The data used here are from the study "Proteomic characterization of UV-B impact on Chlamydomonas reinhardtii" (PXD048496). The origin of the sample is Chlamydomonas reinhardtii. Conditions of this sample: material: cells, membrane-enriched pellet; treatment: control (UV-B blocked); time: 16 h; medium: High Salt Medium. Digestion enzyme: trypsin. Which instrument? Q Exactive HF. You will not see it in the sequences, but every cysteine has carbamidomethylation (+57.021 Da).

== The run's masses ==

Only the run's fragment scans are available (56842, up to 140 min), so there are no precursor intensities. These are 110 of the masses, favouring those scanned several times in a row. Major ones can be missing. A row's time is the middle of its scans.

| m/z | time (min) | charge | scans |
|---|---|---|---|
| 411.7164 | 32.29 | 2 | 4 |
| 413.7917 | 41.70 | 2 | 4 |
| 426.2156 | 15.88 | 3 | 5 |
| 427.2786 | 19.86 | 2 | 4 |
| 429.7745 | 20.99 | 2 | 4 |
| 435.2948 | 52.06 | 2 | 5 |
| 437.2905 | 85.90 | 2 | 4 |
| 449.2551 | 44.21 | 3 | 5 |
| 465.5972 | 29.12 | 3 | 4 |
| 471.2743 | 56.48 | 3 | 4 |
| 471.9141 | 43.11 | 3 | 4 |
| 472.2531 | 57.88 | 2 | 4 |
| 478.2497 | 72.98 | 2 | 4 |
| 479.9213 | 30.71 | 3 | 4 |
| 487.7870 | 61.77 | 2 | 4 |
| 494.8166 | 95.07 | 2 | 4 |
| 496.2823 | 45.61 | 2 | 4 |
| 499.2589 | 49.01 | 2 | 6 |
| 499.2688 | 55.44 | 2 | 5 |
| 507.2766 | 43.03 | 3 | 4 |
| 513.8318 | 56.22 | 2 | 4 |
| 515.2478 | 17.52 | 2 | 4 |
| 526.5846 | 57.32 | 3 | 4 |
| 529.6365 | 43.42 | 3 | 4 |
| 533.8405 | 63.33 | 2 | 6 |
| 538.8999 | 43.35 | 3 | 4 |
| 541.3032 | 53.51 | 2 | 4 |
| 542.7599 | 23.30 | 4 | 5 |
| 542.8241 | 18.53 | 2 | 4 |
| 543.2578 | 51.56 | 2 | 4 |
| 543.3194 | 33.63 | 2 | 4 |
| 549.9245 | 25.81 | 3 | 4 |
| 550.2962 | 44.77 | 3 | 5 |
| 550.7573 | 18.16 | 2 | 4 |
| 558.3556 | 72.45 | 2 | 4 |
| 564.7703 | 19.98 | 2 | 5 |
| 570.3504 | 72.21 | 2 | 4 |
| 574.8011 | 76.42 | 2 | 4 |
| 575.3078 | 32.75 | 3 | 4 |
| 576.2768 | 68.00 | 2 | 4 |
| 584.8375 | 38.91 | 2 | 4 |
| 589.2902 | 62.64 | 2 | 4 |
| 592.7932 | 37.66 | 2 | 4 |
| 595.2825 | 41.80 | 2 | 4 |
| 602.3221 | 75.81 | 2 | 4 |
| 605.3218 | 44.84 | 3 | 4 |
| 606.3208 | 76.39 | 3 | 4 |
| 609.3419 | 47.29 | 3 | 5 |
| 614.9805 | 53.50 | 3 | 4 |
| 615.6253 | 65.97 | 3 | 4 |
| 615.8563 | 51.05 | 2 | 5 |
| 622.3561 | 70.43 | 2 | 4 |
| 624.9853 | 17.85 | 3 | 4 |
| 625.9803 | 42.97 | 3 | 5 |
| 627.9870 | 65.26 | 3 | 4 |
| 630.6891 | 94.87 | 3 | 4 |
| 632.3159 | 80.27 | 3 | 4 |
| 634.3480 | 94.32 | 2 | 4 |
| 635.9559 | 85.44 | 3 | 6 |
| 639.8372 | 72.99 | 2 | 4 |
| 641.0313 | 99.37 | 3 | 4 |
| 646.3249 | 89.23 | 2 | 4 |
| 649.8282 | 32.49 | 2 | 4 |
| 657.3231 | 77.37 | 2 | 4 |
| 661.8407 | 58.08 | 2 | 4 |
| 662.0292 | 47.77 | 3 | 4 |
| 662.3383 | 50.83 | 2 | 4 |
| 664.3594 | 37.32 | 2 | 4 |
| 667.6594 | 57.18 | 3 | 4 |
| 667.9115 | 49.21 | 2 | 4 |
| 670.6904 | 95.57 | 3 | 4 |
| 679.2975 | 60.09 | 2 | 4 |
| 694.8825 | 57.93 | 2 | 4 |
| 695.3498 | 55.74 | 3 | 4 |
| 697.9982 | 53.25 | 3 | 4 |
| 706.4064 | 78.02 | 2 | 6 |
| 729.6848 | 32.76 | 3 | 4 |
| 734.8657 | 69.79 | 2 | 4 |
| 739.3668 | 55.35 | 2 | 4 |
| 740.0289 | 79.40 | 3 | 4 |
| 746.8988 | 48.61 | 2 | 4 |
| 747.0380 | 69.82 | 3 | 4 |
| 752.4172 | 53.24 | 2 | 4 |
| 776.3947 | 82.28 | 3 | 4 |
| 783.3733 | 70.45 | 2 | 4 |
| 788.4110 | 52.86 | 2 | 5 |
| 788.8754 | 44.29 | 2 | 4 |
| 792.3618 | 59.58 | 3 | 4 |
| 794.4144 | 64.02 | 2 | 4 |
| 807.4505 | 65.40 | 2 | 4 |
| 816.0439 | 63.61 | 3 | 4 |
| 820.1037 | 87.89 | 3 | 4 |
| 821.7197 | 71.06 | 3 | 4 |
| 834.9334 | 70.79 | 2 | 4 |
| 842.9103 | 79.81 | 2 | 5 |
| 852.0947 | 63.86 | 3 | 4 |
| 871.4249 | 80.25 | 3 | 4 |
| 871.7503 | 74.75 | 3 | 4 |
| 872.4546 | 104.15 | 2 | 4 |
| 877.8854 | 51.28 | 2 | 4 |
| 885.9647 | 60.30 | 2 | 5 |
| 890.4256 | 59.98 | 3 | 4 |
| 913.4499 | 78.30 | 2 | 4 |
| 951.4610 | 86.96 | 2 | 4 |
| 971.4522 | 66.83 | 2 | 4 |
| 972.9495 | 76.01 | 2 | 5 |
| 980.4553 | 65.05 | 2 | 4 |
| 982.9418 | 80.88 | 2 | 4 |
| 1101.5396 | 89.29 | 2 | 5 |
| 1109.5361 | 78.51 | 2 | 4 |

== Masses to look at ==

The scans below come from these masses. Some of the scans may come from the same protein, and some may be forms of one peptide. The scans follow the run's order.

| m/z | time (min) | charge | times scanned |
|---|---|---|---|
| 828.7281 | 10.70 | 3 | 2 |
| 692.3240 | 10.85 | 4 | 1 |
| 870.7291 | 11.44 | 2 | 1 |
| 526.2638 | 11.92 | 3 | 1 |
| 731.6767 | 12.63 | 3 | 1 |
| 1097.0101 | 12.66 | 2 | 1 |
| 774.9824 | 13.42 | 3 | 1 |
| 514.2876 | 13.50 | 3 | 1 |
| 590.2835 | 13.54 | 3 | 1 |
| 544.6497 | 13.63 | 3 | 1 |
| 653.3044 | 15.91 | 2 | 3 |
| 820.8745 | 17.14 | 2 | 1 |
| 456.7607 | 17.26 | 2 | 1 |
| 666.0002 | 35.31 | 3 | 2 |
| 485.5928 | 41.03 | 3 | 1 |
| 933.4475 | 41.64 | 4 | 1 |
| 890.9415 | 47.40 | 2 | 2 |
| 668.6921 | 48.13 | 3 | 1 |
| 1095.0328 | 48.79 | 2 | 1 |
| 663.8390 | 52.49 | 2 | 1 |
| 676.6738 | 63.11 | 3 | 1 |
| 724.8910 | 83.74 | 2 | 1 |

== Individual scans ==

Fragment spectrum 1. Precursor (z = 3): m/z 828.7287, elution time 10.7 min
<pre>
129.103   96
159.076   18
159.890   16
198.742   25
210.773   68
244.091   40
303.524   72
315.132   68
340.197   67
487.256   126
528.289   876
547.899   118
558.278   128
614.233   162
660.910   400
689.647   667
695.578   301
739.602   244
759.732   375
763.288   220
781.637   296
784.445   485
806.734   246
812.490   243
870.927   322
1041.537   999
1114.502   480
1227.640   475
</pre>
Leading candidate: GTKAEAGEGAADGAAADGAEGAKPAAGGR
Assignment confidence: 90%
Runners-up: none in contention
Source protein: C2H2-type domain-containing protein (CHLRE_03g152150v5, A8J2L0)
Fragment ions: [(528.289, "y(6)"), (784.445, "y(9)"), (1041.537, "y(12)"), (870.927, "y(21)^2+"), (159.076, "b(2)"), (487.256, "b(5)"), (558.278, "b(6)"), (340.197, "b(4)-H2O"), (244.091, "int. GEG"), (315.132, "int. AGEG")]

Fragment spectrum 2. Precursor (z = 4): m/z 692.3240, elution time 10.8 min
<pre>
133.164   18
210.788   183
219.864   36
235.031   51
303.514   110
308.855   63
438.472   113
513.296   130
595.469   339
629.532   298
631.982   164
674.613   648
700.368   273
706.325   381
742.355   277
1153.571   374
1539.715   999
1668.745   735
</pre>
Leading candidate: RGGNKEGAAEGAEGAEEGAAGEDGARPPR
Assignment confidence: 60%
Runners-up: none in contention
Source protein: C2H2-type domain-containing protein (CHLRE_03g152150v5, A8J2L0), if the peptide is right
Fragment ions: [(1153.571, "y(12)"), (706.325, "y(14)^2+"), (1539.715, "y(16)"), (1668.745, "y(17)"), (513.296, "b(5)")]

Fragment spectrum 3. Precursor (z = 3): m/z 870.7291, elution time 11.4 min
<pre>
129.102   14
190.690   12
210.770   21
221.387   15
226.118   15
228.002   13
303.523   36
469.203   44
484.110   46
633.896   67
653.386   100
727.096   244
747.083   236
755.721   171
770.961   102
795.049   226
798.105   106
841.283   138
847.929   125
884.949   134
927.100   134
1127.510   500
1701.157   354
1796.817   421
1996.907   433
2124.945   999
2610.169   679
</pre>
Leading candidate: GGNKEGAAEGAEGAEEGAAGEDGARPPR
Assignment confidence: 60%
Runners-up: none in contention
Source protein: C2H2-type domain-containing protein (CHLRE_03g152150v5, A8J2L0), if the peptide is right
Fragment ions: [(653.386, "y(6)"), (1796.817, "y(19)"), (1996.907, "y(21)"), (2124.945, "y(23)"), (1127.510, "y(24)^2+"), (469.203, "b(5)-NH3"), (2610.169, "precursor")]

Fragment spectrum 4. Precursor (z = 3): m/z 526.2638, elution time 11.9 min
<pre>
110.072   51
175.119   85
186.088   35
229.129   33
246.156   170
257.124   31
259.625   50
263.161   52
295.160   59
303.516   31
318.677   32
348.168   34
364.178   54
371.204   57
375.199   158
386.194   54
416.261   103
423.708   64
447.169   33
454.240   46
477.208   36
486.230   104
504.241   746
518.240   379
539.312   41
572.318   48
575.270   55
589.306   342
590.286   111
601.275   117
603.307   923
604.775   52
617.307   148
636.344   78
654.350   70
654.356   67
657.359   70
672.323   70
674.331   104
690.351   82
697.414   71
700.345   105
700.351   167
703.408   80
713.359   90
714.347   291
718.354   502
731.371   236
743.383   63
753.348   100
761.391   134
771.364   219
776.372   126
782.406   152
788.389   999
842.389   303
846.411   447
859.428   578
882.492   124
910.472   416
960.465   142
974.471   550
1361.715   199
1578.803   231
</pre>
Leading candidate: VRDM(ox)VTAGQVEEAR
Assignment confidence: 99%
Runners-up: none in contention
Source protein: Proton pump-interactor 1 (CHLRE_03g194350v5, A0A2K3DYI3)
Fragment ions: [(175.119, "y(1)"), (246.156, "y(2)"), (375.199, "y(3)"), (504.241, "y(4)"), (603.307, "y(5)"), (731.371, "y(6)"), (788.389, "y(7)"), (859.428, "y(8)"), (960.465, "y(9)"), (371.204, "b(3)"), (518.240, "b(4)"), (259.625, "b(4)^2+"), (617.307, "b(5)"), (718.354, "b(6)"), (846.411, "b(8)"), (423.708, "b(8)^2+"), (974.471, "b(9)"), (229.129, "y(2)-NH3"), (486.230, "y(4)-H2O"), (713.359, "y(6)-H2O"), (714.347, "y(6)-NH3"), (771.364, "y(7)-NH3"), (454.240, "b(4)-CH4SO"), (654.356, "b(6)-CH4SO"), (700.345, "b(6)-H2O"), (386.194, "b(7)-H2O^2+"), (910.472, "b(9)-CH4SO"), (186.088, "int. GQ"), (257.124, "int. AGQ")]

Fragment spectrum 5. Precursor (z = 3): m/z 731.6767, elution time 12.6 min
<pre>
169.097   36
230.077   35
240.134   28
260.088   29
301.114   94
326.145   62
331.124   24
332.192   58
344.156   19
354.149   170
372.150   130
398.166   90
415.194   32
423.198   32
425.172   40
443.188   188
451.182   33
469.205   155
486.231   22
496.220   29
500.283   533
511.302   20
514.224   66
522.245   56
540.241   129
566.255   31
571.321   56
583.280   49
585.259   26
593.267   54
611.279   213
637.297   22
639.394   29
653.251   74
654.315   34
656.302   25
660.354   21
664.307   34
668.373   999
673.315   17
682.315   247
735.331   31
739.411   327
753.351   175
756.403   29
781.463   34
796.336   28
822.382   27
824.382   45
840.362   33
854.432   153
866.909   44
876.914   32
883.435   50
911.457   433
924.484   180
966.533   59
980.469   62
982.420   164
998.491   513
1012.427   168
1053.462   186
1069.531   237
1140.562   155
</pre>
Leading candidate: GGDAAAPAAGGDAAAASGDAPAPAGGAK
Assignment confidence: 99%
Runners-up: none in contention
Source protein: C2H2-type domain-containing protein (CHLRE_03g152150v5, A8J2L0)
Fragment ions: [(332.192, "y(4)"), (500.283, "y(6)"), (571.321, "y(7)"), (668.373, "y(8)"), (739.411, "y(9)"), (854.432, "y(10)"), (911.457, "y(11)"), (998.491, "y(12)"), (1069.531, "y(13)"), (1140.562, "y(14)"), (230.077, "b(3)"), (301.114, "b(4)"), (372.150, "b(5)"), (443.188, "b(6)"), (540.241, "b(7)"), (611.279, "b(8)"), (682.315, "b(9)"), (982.420, "b(13)"), (1053.462, "b(14)"), (866.909, "y(22)-H2O^2+"), (593.267, "b(8)-H2O"), (664.307, "b(9)-H2O"), (344.156, "a(5)"), (415.194, "a(6)"), (583.280, "a(8)"), (169.097, "int. AP"), (240.134, "int. AAP"), (260.088, "int. SGD"), (331.124, "int. ASGD"), (469.205, "int. PAAGGD")]

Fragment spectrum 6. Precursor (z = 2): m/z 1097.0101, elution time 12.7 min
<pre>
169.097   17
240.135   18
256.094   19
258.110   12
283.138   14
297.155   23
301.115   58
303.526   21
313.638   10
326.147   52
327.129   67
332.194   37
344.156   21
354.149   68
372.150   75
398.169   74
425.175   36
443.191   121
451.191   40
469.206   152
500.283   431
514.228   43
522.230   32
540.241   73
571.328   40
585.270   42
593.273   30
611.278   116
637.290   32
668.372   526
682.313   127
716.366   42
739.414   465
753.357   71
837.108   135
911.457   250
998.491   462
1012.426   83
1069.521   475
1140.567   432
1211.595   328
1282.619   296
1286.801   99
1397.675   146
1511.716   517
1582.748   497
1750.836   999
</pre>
The same neutral mass as scan 5, in a different charge state and at about the same time. The peaks in common include that scan's y(6), y(7), y(8), y(9), y(11), y(12), y(13) and y(14).
Leading candidate: GGDAAAPAAGGDAAAASGDAPAPAGGAK
Assignment confidence: 99%
Runners-up: none in contention
Source protein: C2H2-type domain-containing protein (CHLRE_03g152150v5, A8J2L0)
Fragment ions: [(332.194, "y(4)"), (500.283, "y(6)"), (571.328, "y(7)"), (668.372, "y(8)"), (739.414, "y(9)"), (911.457, "y(11)"), (998.491, "y(12)"), (1069.521, "y(13)"), (1140.567, "y(14)"), (1211.595, "y(15)"), (1397.675, "y(17)"), (1511.716, "y(19)"), (1582.748, "y(20)"), (1750.836, "y(22)"), (301.115, "b(4)"), (372.150, "b(5)"), (443.191, "b(6)"), (540.241, "b(7)"), (611.278, "b(8)"), (682.313, "b(9)"), (425.175, "b(6)-H2O"), (522.230, "b(7)-H2O"), (593.273, "b(8)-H2O"), (344.156, "a(5)"), (169.097, "int. AP"), (240.135, "int. AAP"), (258.110, "int. DAA"), (283.138, "int. PAGG"), (297.155, "int. PAAG"), (469.206, "int. PAAGGD")]

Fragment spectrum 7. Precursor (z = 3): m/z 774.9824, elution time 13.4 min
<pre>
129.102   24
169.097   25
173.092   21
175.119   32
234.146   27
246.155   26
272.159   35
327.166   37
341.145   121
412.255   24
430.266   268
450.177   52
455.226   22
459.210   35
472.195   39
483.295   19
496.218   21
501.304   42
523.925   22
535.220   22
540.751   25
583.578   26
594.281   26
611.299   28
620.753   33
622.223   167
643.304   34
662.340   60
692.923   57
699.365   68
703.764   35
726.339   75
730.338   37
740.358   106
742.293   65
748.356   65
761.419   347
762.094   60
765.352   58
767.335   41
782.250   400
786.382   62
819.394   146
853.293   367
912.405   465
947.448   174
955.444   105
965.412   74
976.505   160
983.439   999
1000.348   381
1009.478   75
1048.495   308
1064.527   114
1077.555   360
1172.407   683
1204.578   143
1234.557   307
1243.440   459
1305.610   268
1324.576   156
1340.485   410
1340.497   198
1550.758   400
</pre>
Leading candidate: KPAGEGADGEAPAGDFACGDCDR
Assignment confidence: 99%
Runners-up: none in contention
Source protein: C2H2-type domain-containing protein (CHLRE_03g152150v5, A8J2L0)
Fragment ions: [(175.119, "y(1)"), (450.177, "y(3)"), (622.223, "y(5)"), (782.250, "y(6)"), (853.293, "y(7)"), (1000.348, "y(8)"), (1172.407, "y(10)"), (1243.440, "y(11)"), (1340.497, "y(12)"), (726.339, "b(8)"), (912.405, "b(10)"), (983.439, "b(11)"), (540.751, "b(12)^2+"), (169.097, "b(4)-NH3^2+"), (594.281, "b(7)-NH3"), (765.352, "b(9)-H2O"), (955.444, "a(11)"), (341.145, "int. PAGD")]
Further peaks fit a co-eluting peptide: TATAQTTNPYAPVSK (2+, m/z 775.40): b(2) 173.092, y(2) 234.146, y(4) 430.266, y(5) 501.304, y(7) 761.419, y(9) 976.505, y(10) 1077.555

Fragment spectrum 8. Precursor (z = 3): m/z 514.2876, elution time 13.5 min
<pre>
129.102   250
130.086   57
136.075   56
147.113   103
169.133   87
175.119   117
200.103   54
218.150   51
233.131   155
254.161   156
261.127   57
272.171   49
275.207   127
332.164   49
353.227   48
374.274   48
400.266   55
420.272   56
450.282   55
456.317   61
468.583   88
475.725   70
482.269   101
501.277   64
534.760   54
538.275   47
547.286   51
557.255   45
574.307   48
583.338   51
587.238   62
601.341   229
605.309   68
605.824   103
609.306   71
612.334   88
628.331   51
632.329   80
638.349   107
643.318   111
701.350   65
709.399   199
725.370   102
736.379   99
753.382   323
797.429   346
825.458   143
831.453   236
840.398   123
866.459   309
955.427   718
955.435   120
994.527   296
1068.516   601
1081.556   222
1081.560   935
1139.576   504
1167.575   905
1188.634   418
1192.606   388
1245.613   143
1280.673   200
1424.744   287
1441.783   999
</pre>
Leading candidate: VPRPPYNDDLVKK
Assignment confidence: 99%
Runners-up: none in contention
Source protein: Proton pump-interactor 1 (CHLRE_03g194350v5, A0A2K3DYI3)
Fragment ions: [(147.113, "y(1)"), (275.207, "y(2)"), (374.274, "y(3)"), (831.453, "y(7)"), (994.527, "y(8)"), (1188.634, "y(10)"), (1441.783, "y(12)"), (353.227, "b(3)"), (450.282, "b(4)"), (1167.575, "b(10)"), (129.102, "y(1)-H2O"), (130.086, "y(1)-NH3"), (1424.744, "y(12)-NH3"), (169.133, "a(2)"), (1139.576, "a(10)"), (725.370, "int. PRPPYN"), (136.075, "Imm-Y")]

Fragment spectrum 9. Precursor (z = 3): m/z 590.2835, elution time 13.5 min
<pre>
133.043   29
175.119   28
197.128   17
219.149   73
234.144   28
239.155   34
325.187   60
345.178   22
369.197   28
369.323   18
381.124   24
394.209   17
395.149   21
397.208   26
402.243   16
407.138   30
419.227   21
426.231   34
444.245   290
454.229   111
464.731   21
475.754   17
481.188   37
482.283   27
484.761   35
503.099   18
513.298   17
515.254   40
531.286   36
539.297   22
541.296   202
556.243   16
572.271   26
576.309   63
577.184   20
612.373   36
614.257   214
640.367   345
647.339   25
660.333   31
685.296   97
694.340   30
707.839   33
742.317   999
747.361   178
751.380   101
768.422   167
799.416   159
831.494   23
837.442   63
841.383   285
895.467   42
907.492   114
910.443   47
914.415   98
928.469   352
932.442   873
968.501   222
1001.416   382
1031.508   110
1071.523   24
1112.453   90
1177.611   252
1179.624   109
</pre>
Leading candidate: KTDVPVQCVGACGYSK
Assignment confidence: 99%
Runners-up: none in contention
Source protein: Uncharacterized protein (CHLRE_16g677000v5, A0A2K3CVB0)
Fragment ions: [(234.144, "y(2)"), (397.208, "y(3)"), (454.229, "y(4)"), (614.257, "y(5)"), (685.296, "y(6)"), (742.317, "y(7)"), (841.383, "y(8)"), (1001.416, "y(9)"), (345.178, "b(3)"), (444.245, "b(4)"), (541.296, "b(5)"), (640.367, "b(6)"), (768.422, "b(7)"), (464.731, "b(8)^2+"), (1112.453, "y(10)-NH3"), (426.231, "b(4)-H2O"), (910.443, "b(8)-H2O"), (612.373, "a(6)"), (197.128, "int. VP"), (325.187, "int. PVQ"), (381.124, "int. CGY"), (133.043, "Imm-C(cam)")]
Further peaks fit a co-eluting peptide: FVGQSEENIR (2+, m/z 589.79): y(1) 175.119, y(3) 402.243, y(4) 531.286, y(5) 660.333, y(6) 747.361, y(8) 932.442, y(9) 1031.508

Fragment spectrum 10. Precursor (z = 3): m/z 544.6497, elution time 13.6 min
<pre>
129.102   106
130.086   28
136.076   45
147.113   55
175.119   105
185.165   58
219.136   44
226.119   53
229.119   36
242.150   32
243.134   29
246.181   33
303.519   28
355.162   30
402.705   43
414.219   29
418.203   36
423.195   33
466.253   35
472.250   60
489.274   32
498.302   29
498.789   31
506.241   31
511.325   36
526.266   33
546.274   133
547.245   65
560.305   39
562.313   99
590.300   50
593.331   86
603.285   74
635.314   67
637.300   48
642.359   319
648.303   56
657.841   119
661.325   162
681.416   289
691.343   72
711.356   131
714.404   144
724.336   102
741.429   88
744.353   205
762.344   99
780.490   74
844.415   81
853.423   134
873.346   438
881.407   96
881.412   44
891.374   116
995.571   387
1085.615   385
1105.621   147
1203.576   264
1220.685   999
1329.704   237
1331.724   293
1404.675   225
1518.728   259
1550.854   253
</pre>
Leading candidate: LGLQPQNTVHQLKR
Assignment confidence: 99%
Runners-up: none in contention
Source protein: Uncharacterized protein (CHLRE_16g677000v5, A0A2K3CVB0)
Fragment ions: [(175.119, "y(1)"), (681.416, "y(5)"), (780.490, "y(6)"), (995.571, "y(8)"), (562.313, "y(9)^2+"), (1220.685, "y(10)"), (1329.704, "b(12)"), (1105.621, "y(9)-H2O"), (1331.724, "y(11)-NH3")]

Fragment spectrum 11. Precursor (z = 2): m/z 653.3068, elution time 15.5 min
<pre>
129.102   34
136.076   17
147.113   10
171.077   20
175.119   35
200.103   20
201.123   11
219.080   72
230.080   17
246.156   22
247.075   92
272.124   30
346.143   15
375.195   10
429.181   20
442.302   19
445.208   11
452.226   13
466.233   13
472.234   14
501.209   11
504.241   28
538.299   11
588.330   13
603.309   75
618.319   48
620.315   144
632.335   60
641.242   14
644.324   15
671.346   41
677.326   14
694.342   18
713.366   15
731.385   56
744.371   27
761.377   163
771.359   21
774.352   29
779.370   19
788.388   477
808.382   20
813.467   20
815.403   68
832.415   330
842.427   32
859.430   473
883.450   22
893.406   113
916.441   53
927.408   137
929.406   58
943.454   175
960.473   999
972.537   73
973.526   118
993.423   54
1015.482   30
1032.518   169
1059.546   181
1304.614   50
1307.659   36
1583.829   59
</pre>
Against scan 4, this peptide measures about 271.17 Da lighter. The peaks in common include that scan's y(1), y(2), y(3), y(4), y(5), y(7), y(8) and y(9). Shifted by that mass: scan 4's b(4) to 247.075 (b(2) here), b(5) to 346.143 (b(3) here).
Leading candidate: DMVTAGQVEEAR
Assignment confidence: 99%
Runners-up: none in contention
Source protein: Proton pump-interactor 1 (CHLRE_03g194350v5, A0A2K3DYI3)
Fragment ions: [(175.119, "y(1)"), (246.156, "y(2)"), (375.195, "y(3)"), (504.241, "y(4)"), (603.309, "y(5)"), (788.388, "y(7)"), (859.430, "y(8)"), (960.473, "y(9)"), (1059.546, "y(10)"), (247.075, "b(2)"), (346.143, "b(3)"), (771.359, "y(7)-NH3"), (943.454, "y(9)-NH3"), (429.181, "b(4)-H2O"), (219.080, "a(2)"), (201.123, "int. VT")]

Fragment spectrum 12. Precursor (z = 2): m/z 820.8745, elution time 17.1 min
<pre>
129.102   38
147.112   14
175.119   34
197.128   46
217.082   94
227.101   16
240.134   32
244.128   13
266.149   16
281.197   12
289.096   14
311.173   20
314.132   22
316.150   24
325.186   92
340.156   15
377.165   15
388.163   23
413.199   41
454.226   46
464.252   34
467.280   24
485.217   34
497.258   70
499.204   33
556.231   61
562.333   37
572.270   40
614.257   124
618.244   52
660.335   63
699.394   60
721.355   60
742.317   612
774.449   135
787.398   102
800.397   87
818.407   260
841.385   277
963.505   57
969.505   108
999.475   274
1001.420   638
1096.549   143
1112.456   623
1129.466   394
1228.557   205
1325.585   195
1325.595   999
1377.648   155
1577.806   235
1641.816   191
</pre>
Against scan 9, this peptide measures about 128.09 Da lighter. Shared peaks include that scan's y(4), y(5), y(7), y(8) and y(9). Shifted by that mass: that scan's b(3) to 217.082 (b(2) here), b(4) to 316.150 (b(3) here), b(5) to 413.199 (b(4) here).
Leading candidate: TDVPVQCVGACGYSK
Assignment confidence: 99%
Runners-up: none in contention
Source protein: Uncharacterized protein (CHLRE_16g677000v5, A0A2K3CVB0)
Fragment ions: [(147.112, "y(1)"), (454.226, "y(4)"), (614.257, "y(5)"), (742.317, "y(7)"), (841.385, "y(8)"), (1001.420, "y(9)"), (1129.466, "y(10)"), (1228.557, "y(11)"), (1325.595, "y(12)"), (217.082, "b(2)"), (316.150, "b(3)"), (413.199, "b(4)"), (129.102, "y(1)-H2O"), (1112.456, "y(10)-NH3"), (556.231, "y(10)-H2O^2+"), (197.128, "int. VP"), (289.096, "int. QC"), (325.186, "int. PVQ"), (388.163, "int. VQC"), (485.217, "int. PVQC")]

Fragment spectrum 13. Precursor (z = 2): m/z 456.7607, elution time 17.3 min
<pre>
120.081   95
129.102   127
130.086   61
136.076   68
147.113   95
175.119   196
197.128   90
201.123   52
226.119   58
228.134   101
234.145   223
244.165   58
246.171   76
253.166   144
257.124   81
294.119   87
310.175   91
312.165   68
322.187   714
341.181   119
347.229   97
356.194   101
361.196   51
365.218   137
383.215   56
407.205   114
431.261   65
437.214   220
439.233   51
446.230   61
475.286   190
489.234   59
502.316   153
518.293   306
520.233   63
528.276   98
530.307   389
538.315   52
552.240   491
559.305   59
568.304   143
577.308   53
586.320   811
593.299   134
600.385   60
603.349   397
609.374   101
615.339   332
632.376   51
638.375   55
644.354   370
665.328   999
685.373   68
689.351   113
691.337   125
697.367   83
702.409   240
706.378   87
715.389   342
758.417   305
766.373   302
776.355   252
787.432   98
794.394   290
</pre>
Leading candidate: (pyro)-QVVQQISK
Assignment confidence: 99%
Runners-up: none in contention
Source protein: Proton pump-interactor 1 (CHLRE_03g194350v5, A0A2K3DYI3)
Fragment ions: [(147.113, "y(1)"), (234.145, "y(2)"), (347.229, "y(3)"), (475.286, "y(4)"), (603.349, "y(5)"), (702.409, "y(6)"), (310.175, "b(3)"), (129.102, "y(1)-H2O"), (130.086, "y(1)-NH3"), (586.320, "y(5)-NH3")]

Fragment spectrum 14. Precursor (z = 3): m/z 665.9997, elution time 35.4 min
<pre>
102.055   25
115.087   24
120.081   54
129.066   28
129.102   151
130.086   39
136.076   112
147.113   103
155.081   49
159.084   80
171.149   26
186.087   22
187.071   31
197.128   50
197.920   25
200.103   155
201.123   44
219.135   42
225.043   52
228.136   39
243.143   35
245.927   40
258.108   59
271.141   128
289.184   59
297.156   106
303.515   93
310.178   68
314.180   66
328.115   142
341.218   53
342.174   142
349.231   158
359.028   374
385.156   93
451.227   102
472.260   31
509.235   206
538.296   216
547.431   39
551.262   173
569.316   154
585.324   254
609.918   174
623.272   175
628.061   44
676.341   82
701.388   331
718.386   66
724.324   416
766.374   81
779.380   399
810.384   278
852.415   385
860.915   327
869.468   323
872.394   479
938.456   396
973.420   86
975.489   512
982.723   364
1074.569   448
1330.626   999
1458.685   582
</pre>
Leading candidate: GAAAAPVPDDPTAAAAM(ox)AAAAAK
Assignment confidence: 90%
Runners-up: none in contention
Source protein: C2H2-type domain-containing protein (CHLRE_03g152150v5, A8J2L0)
Fragment ions: [(147.113, "y(1)"), (289.184, "y(3)"), (1458.685, "y(16)"), (779.380, "y(17)^2+"), (129.066, "b(2)"), (200.103, "b(3)"), (271.141, "b(4)"), (342.174, "b(5)"), (538.296, "b(7)"), (129.102, "y(1)-H2O"), (130.086, "y(1)-NH3"), (201.123, "y(2)-NH3"), (243.143, "y(6)-NH3^2+"), (314.180, "a(5)")]

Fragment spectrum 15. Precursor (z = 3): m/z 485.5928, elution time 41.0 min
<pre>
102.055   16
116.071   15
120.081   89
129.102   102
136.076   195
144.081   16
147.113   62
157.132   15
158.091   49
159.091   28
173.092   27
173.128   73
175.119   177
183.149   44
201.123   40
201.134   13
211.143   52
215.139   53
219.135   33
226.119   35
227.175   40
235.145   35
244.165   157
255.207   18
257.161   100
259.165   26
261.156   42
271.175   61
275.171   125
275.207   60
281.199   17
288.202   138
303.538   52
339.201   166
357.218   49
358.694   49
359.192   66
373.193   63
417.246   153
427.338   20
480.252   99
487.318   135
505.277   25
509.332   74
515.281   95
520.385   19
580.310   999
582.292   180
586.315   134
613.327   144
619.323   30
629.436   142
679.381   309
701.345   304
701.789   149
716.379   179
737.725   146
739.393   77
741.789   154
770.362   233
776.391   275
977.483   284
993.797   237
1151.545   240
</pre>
Leading candidate: KNALEGYVYELR
Assignment confidence: 99%
Runners-up: none in contention
Source protein: Uncharacterized protein (CHLRE_16g677000v5, A0A2K3CVB0)
Fragment ions: [(175.119, "y(1)"), (288.202, "y(2)"), (417.246, "y(3)"), (580.310, "y(4)"), (679.381, "y(5)"), (613.327, "b(6)"), (776.391, "b(7)"), (158.091, "y(1)-NH3"), (271.175, "y(2)-NH3"), (226.119, "b(2)-NH3"), (102.055, "Imm-E"), (136.076, "Imm-Y")]

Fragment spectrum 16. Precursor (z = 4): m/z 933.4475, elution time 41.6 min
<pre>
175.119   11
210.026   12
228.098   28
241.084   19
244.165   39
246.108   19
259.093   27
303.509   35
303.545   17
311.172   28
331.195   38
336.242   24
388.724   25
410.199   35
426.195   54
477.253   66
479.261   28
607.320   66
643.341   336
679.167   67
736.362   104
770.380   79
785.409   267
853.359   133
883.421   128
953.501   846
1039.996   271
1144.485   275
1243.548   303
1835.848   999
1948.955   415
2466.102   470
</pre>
Leading candidate: ISM(ox)NLHGLTHVEQCQAIEEEELAEPAAAPAAADAK
Assignment confidence: 60%
Runners-up: none in contention
Source protein: Uncharacterized protein (CHLRE_16g677000v5, A0A2K3CVB0), if the peptide is right
Fragment ions: [(643.341, "y(7)"), (785.409, "y(9)"), (953.501, "y(11)"), (477.253, "y(11)^2+"), (1835.848, "b(16)"), (1948.955, "b(17)"), (883.421, "y(18)-NH3^2+"), (241.084, "int. EE-H2O"), (259.093, "int. EE"), (311.172, "int. PAAA"), (426.195, "int. PAAAD"), (479.261, "int. PAAAPA")]

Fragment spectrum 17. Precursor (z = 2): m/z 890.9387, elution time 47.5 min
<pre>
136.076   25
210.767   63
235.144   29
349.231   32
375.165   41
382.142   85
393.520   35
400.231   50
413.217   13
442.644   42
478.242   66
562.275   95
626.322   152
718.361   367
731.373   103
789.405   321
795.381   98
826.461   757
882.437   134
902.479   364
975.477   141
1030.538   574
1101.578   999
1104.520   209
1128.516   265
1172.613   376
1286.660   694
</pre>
Leading candidate: YAM(ox)LNAAQIAGVNCLR
Assignment confidence: 90%
Runners-up: none in contention
Source protein: Uncharacterized protein (CHLRE_16g677000v5, A0A2K3CVB0)
Fragment ions: [(562.275, "y(4)"), (718.361, "y(6)"), (789.405, "y(7)"), (902.479, "y(8)"), (1030.538, "y(9)"), (1101.578, "y(10)"), (1172.613, "y(11)"), (1286.660, "y(12)"), (382.142, "b(3)"), (882.437, "precursor-NH3^2+"), (375.165, "int. M(ox)LN"), (136.076, "Imm-Y")]

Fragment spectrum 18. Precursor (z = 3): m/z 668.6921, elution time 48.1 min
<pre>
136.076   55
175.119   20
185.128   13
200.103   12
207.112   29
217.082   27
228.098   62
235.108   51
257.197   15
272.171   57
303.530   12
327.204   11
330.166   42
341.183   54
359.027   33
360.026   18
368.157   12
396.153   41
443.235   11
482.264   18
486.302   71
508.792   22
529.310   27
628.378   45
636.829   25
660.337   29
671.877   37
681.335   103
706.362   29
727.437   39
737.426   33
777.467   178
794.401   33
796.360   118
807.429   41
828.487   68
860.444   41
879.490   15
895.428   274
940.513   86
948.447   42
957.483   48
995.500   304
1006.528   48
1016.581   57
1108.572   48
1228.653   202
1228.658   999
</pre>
Leading candidate: YAVSELLPDSTTVVKEPR
Assignment confidence: 99%
Runners-up: none in contention
Source protein: Proton pump-interactor 1 (CHLRE_03g194350v5, A0A2K3DYI3)
Fragment ions: [(175.119, "y(1)"), (272.171, "y(2)"), (529.310, "y(4)"), (628.378, "y(5)"), (828.487, "y(7)"), (1016.581, "y(9)"), (508.792, "y(9)^2+"), (1228.653, "y(11)"), (235.108, "b(2)"), (207.112, "a(2)"), (136.076, "Imm-Y")]

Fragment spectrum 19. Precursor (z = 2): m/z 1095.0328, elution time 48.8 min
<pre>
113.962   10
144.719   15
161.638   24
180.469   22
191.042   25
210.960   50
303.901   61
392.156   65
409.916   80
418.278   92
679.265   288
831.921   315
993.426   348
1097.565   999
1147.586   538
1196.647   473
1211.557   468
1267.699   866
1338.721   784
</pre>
Leading candidate: (fo)-HPESEATAAAVAAAAAEAPAAGAR
Assignment confidence: 35%
Runners-up: none in contention
Source protein: C2H2-type domain-containing protein (CHLRE_03g152150v5, A8J2L0), if the peptide is right
Fragment ions: [(1097.565, "y(13)"), (1196.647, "y(14)"), (1267.699, "y(15)"), (1338.721, "y(16)"), (392.156, "b(3)"), (679.265, "b(6)"), (993.426, "b(10)")]

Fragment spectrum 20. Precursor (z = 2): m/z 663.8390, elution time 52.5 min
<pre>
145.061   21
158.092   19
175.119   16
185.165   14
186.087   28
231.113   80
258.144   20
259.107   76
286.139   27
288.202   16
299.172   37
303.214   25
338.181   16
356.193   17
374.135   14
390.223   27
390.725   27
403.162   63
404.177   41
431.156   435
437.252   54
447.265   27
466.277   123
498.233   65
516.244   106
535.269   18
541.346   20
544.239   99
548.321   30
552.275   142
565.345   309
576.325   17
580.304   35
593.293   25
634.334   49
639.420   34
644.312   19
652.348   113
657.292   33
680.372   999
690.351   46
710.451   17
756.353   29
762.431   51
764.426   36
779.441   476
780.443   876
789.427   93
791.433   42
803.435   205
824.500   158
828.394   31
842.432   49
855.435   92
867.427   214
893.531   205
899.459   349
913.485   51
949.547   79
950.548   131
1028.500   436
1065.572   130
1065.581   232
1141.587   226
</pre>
Against scan 15, this peptide measures about 128.09 Da lighter. The peaks in common include scan 15's y(1), y(2) and y(4).
Leading candidate: NALEGYVYELR
Assignment confidence: 99%
Runners-up: none in contention
Source protein: Uncharacterized protein (CHLRE_16g677000v5, A0A2K3CVB0)
Fragment ions: [(175.119, "y(1)"), (288.202, "y(2)"), (580.304, "y(4)"), (842.432, "y(6)"), (899.459, "y(7)"), (1028.500, "y(8)"), (1141.587, "y(9)"), (186.087, "b(2)"), (299.172, "b(3)"), (158.092, "a(2)")]

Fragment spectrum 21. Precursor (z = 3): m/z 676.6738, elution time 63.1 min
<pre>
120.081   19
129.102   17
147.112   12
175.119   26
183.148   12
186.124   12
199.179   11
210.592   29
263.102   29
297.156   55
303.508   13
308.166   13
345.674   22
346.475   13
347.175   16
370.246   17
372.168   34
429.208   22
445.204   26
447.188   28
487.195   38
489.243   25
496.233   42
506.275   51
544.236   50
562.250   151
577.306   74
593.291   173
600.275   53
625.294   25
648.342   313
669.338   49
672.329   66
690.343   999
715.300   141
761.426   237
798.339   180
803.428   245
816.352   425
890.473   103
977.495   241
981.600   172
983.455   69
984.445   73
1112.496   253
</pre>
Leading candidate: AHYDLDTPAQLLPPSFDK
Assignment confidence: 99%
Runners-up: none in contention
Source protein: Uncharacterized protein (CHLRE_16g677000v5, A0A2K3CVB0)
Fragment ions: [(147.112, "y(1)"), (496.233, "y(4)"), (593.291, "y(5)"), (690.343, "y(6)"), (345.674, "y(6)^2+"), (803.428, "y(7)"), (372.168, "b(3)"), (487.195, "b(4)"), (600.275, "b(5)"), (715.300, "b(6)"), (816.352, "b(7)"), (984.445, "b(9)"), (1112.496, "b(10)"), (129.102, "y(1)-H2O"), (672.329, "y(6)-H2O"), (648.342, "y(12)-H2O^2+"), (798.339, "b(7)-H2O"), (263.102, "int. FD"), (297.156, "int. PAQ"), (447.188, "int. PSFD"), (544.236, "int. PPSFD"), (120.081, "Imm-F")]

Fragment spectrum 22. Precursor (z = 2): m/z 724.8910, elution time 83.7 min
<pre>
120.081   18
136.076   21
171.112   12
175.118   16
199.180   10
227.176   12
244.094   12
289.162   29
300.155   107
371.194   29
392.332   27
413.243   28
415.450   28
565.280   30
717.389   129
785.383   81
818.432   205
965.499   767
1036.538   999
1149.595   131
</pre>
Leading candidate: ADLLAFTSLVENR
Assignment confidence: 99%
Runners-up: none in contention
Source protein: Metaxin (CHLRE_03g177900v5, A0A2K3DXJ3)
Fragment ions: [(175.118, "y(1)"), (289.162, "y(2)"), (717.389, "y(6)"), (818.432, "y(7)"), (965.499, "y(8)"), (1036.538, "y(9)"), (300.155, "b(3)"), (413.243, "b(4)"), (199.180, "int. LL-CO"), (227.176, "int. LL"), (244.094, "int. EN"), (120.081, "Imm-F")]

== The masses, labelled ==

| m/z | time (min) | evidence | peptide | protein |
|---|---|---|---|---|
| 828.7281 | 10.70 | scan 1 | GTKAEAGEGAADGAAADGAEGAKPAAGGR | C2H2-type domain-containing protein (A8J2L0) |
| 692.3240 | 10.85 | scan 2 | RGGNKEGAAEGAEGAEEGAAGEDGARPPR (uncertain) | C2H2-type domain-containing protein (A8J2L0), if the peptide is right |
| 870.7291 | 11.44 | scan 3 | GGNKEGAAEGAEGAEEGAAGEDGARPPR (uncertain) | C2H2-type domain-containing protein (A8J2L0), if the peptide is right |
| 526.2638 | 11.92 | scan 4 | VRDM(ox)VTAGQVEEAR | Proton pump-interactor 1 (A0A2K3DYI3) |
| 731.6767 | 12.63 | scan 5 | GGDAAAPAAGGDAAAASGDAPAPAGGAK | C2H2-type domain-containing protein (A8J2L0) |
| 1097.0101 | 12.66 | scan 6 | GGDAAAPAAGGDAAAASGDAPAPAGGAK | C2H2-type domain-containing protein (A8J2L0) |
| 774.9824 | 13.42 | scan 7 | KPAGEGADGEAPAGDFACGDCDR | C2H2-type domain-containing protein (A8J2L0) |
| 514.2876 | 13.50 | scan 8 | VPRPPYNDDLVKK | Proton pump-interactor 1 (A0A2K3DYI3) |
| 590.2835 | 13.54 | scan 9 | KTDVPVQCVGACGYSK | Uncharacterized protein (A0A2K3CVB0) |
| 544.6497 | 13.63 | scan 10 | LGLQPQNTVHQLKR | Uncharacterized protein (A0A2K3CVB0) |
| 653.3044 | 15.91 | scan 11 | DMVTAGQVEEAR | Proton pump-interactor 1 (A0A2K3DYI3) |
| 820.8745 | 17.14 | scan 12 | TDVPVQCVGACGYSK | Uncharacterized protein (A0A2K3CVB0) |
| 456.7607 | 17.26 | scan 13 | (pyro)-QVVQQISK | Proton pump-interactor 1 (A0A2K3DYI3) |
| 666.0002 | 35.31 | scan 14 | GAAAAPVPDDPTAAAAM(ox)AAAAAK | C2H2-type domain-containing protein (A8J2L0) |
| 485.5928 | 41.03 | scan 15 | KNALEGYVYELR | Uncharacterized protein (A0A2K3CVB0) |
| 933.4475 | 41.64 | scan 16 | ISM(ox)NLHGLTHVEQCQAIEEEELAEPAAAPAAADAK (uncertain) | Uncharacterized protein (A0A2K3CVB0), if the peptide is right |
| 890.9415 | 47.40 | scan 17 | YAM(ox)LNAAQIAGVNCLR | Uncharacterized protein (A0A2K3CVB0) |
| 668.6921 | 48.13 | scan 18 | YAVSELLPDSTTVVKEPR | Proton pump-interactor 1 (A0A2K3DYI3) |
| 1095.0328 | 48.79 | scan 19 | (fo)-HPESEATAAAVAAAAAEAPAAGAR (only a guess) | C2H2-type domain-containing protein (A8J2L0), if the peptide is right |
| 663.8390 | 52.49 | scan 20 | NALEGYVYELR | Uncharacterized protein (A0A2K3CVB0) |
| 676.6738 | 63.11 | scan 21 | AHYDLDTPAQLLPPSFDK | Uncharacterized protein (A0A2K3CVB0) |
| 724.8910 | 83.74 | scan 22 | ADLLAFTSLVENR | Metaxin (A0A2K3DXJ3) |

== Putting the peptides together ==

- Scans 1, 5, 6, 7 and 14: 4 peptides of C2H2-type domain-containing protein (CHLRE_03g152150v5, A8J2L0). These scans cover residues 97-119, 167-195, 208-230 and 369-396 of its 413 residues. Scans 2, 3 and 19 may belong here too.
- Scans 4, 8, 11, 13 and 18: 5 peptides of Proton pump-interactor 1 (CHLRE_03g194350v5, A0A2K3DYI3). These scans cover residues 70-82, 191-198, 310-323 and 357-374 of its 652 residues.
- Scans 9, 10, 12, 15, 17, 20 and 21: 7 peptides of Uncharacterized protein (CHLRE_16g677000v5, A0A2K3CVB0). These scans cover residues 30-43, 128-143, 414-431, 520-535 and 562-573 of its 774 residues. Scan 16 may belong here too.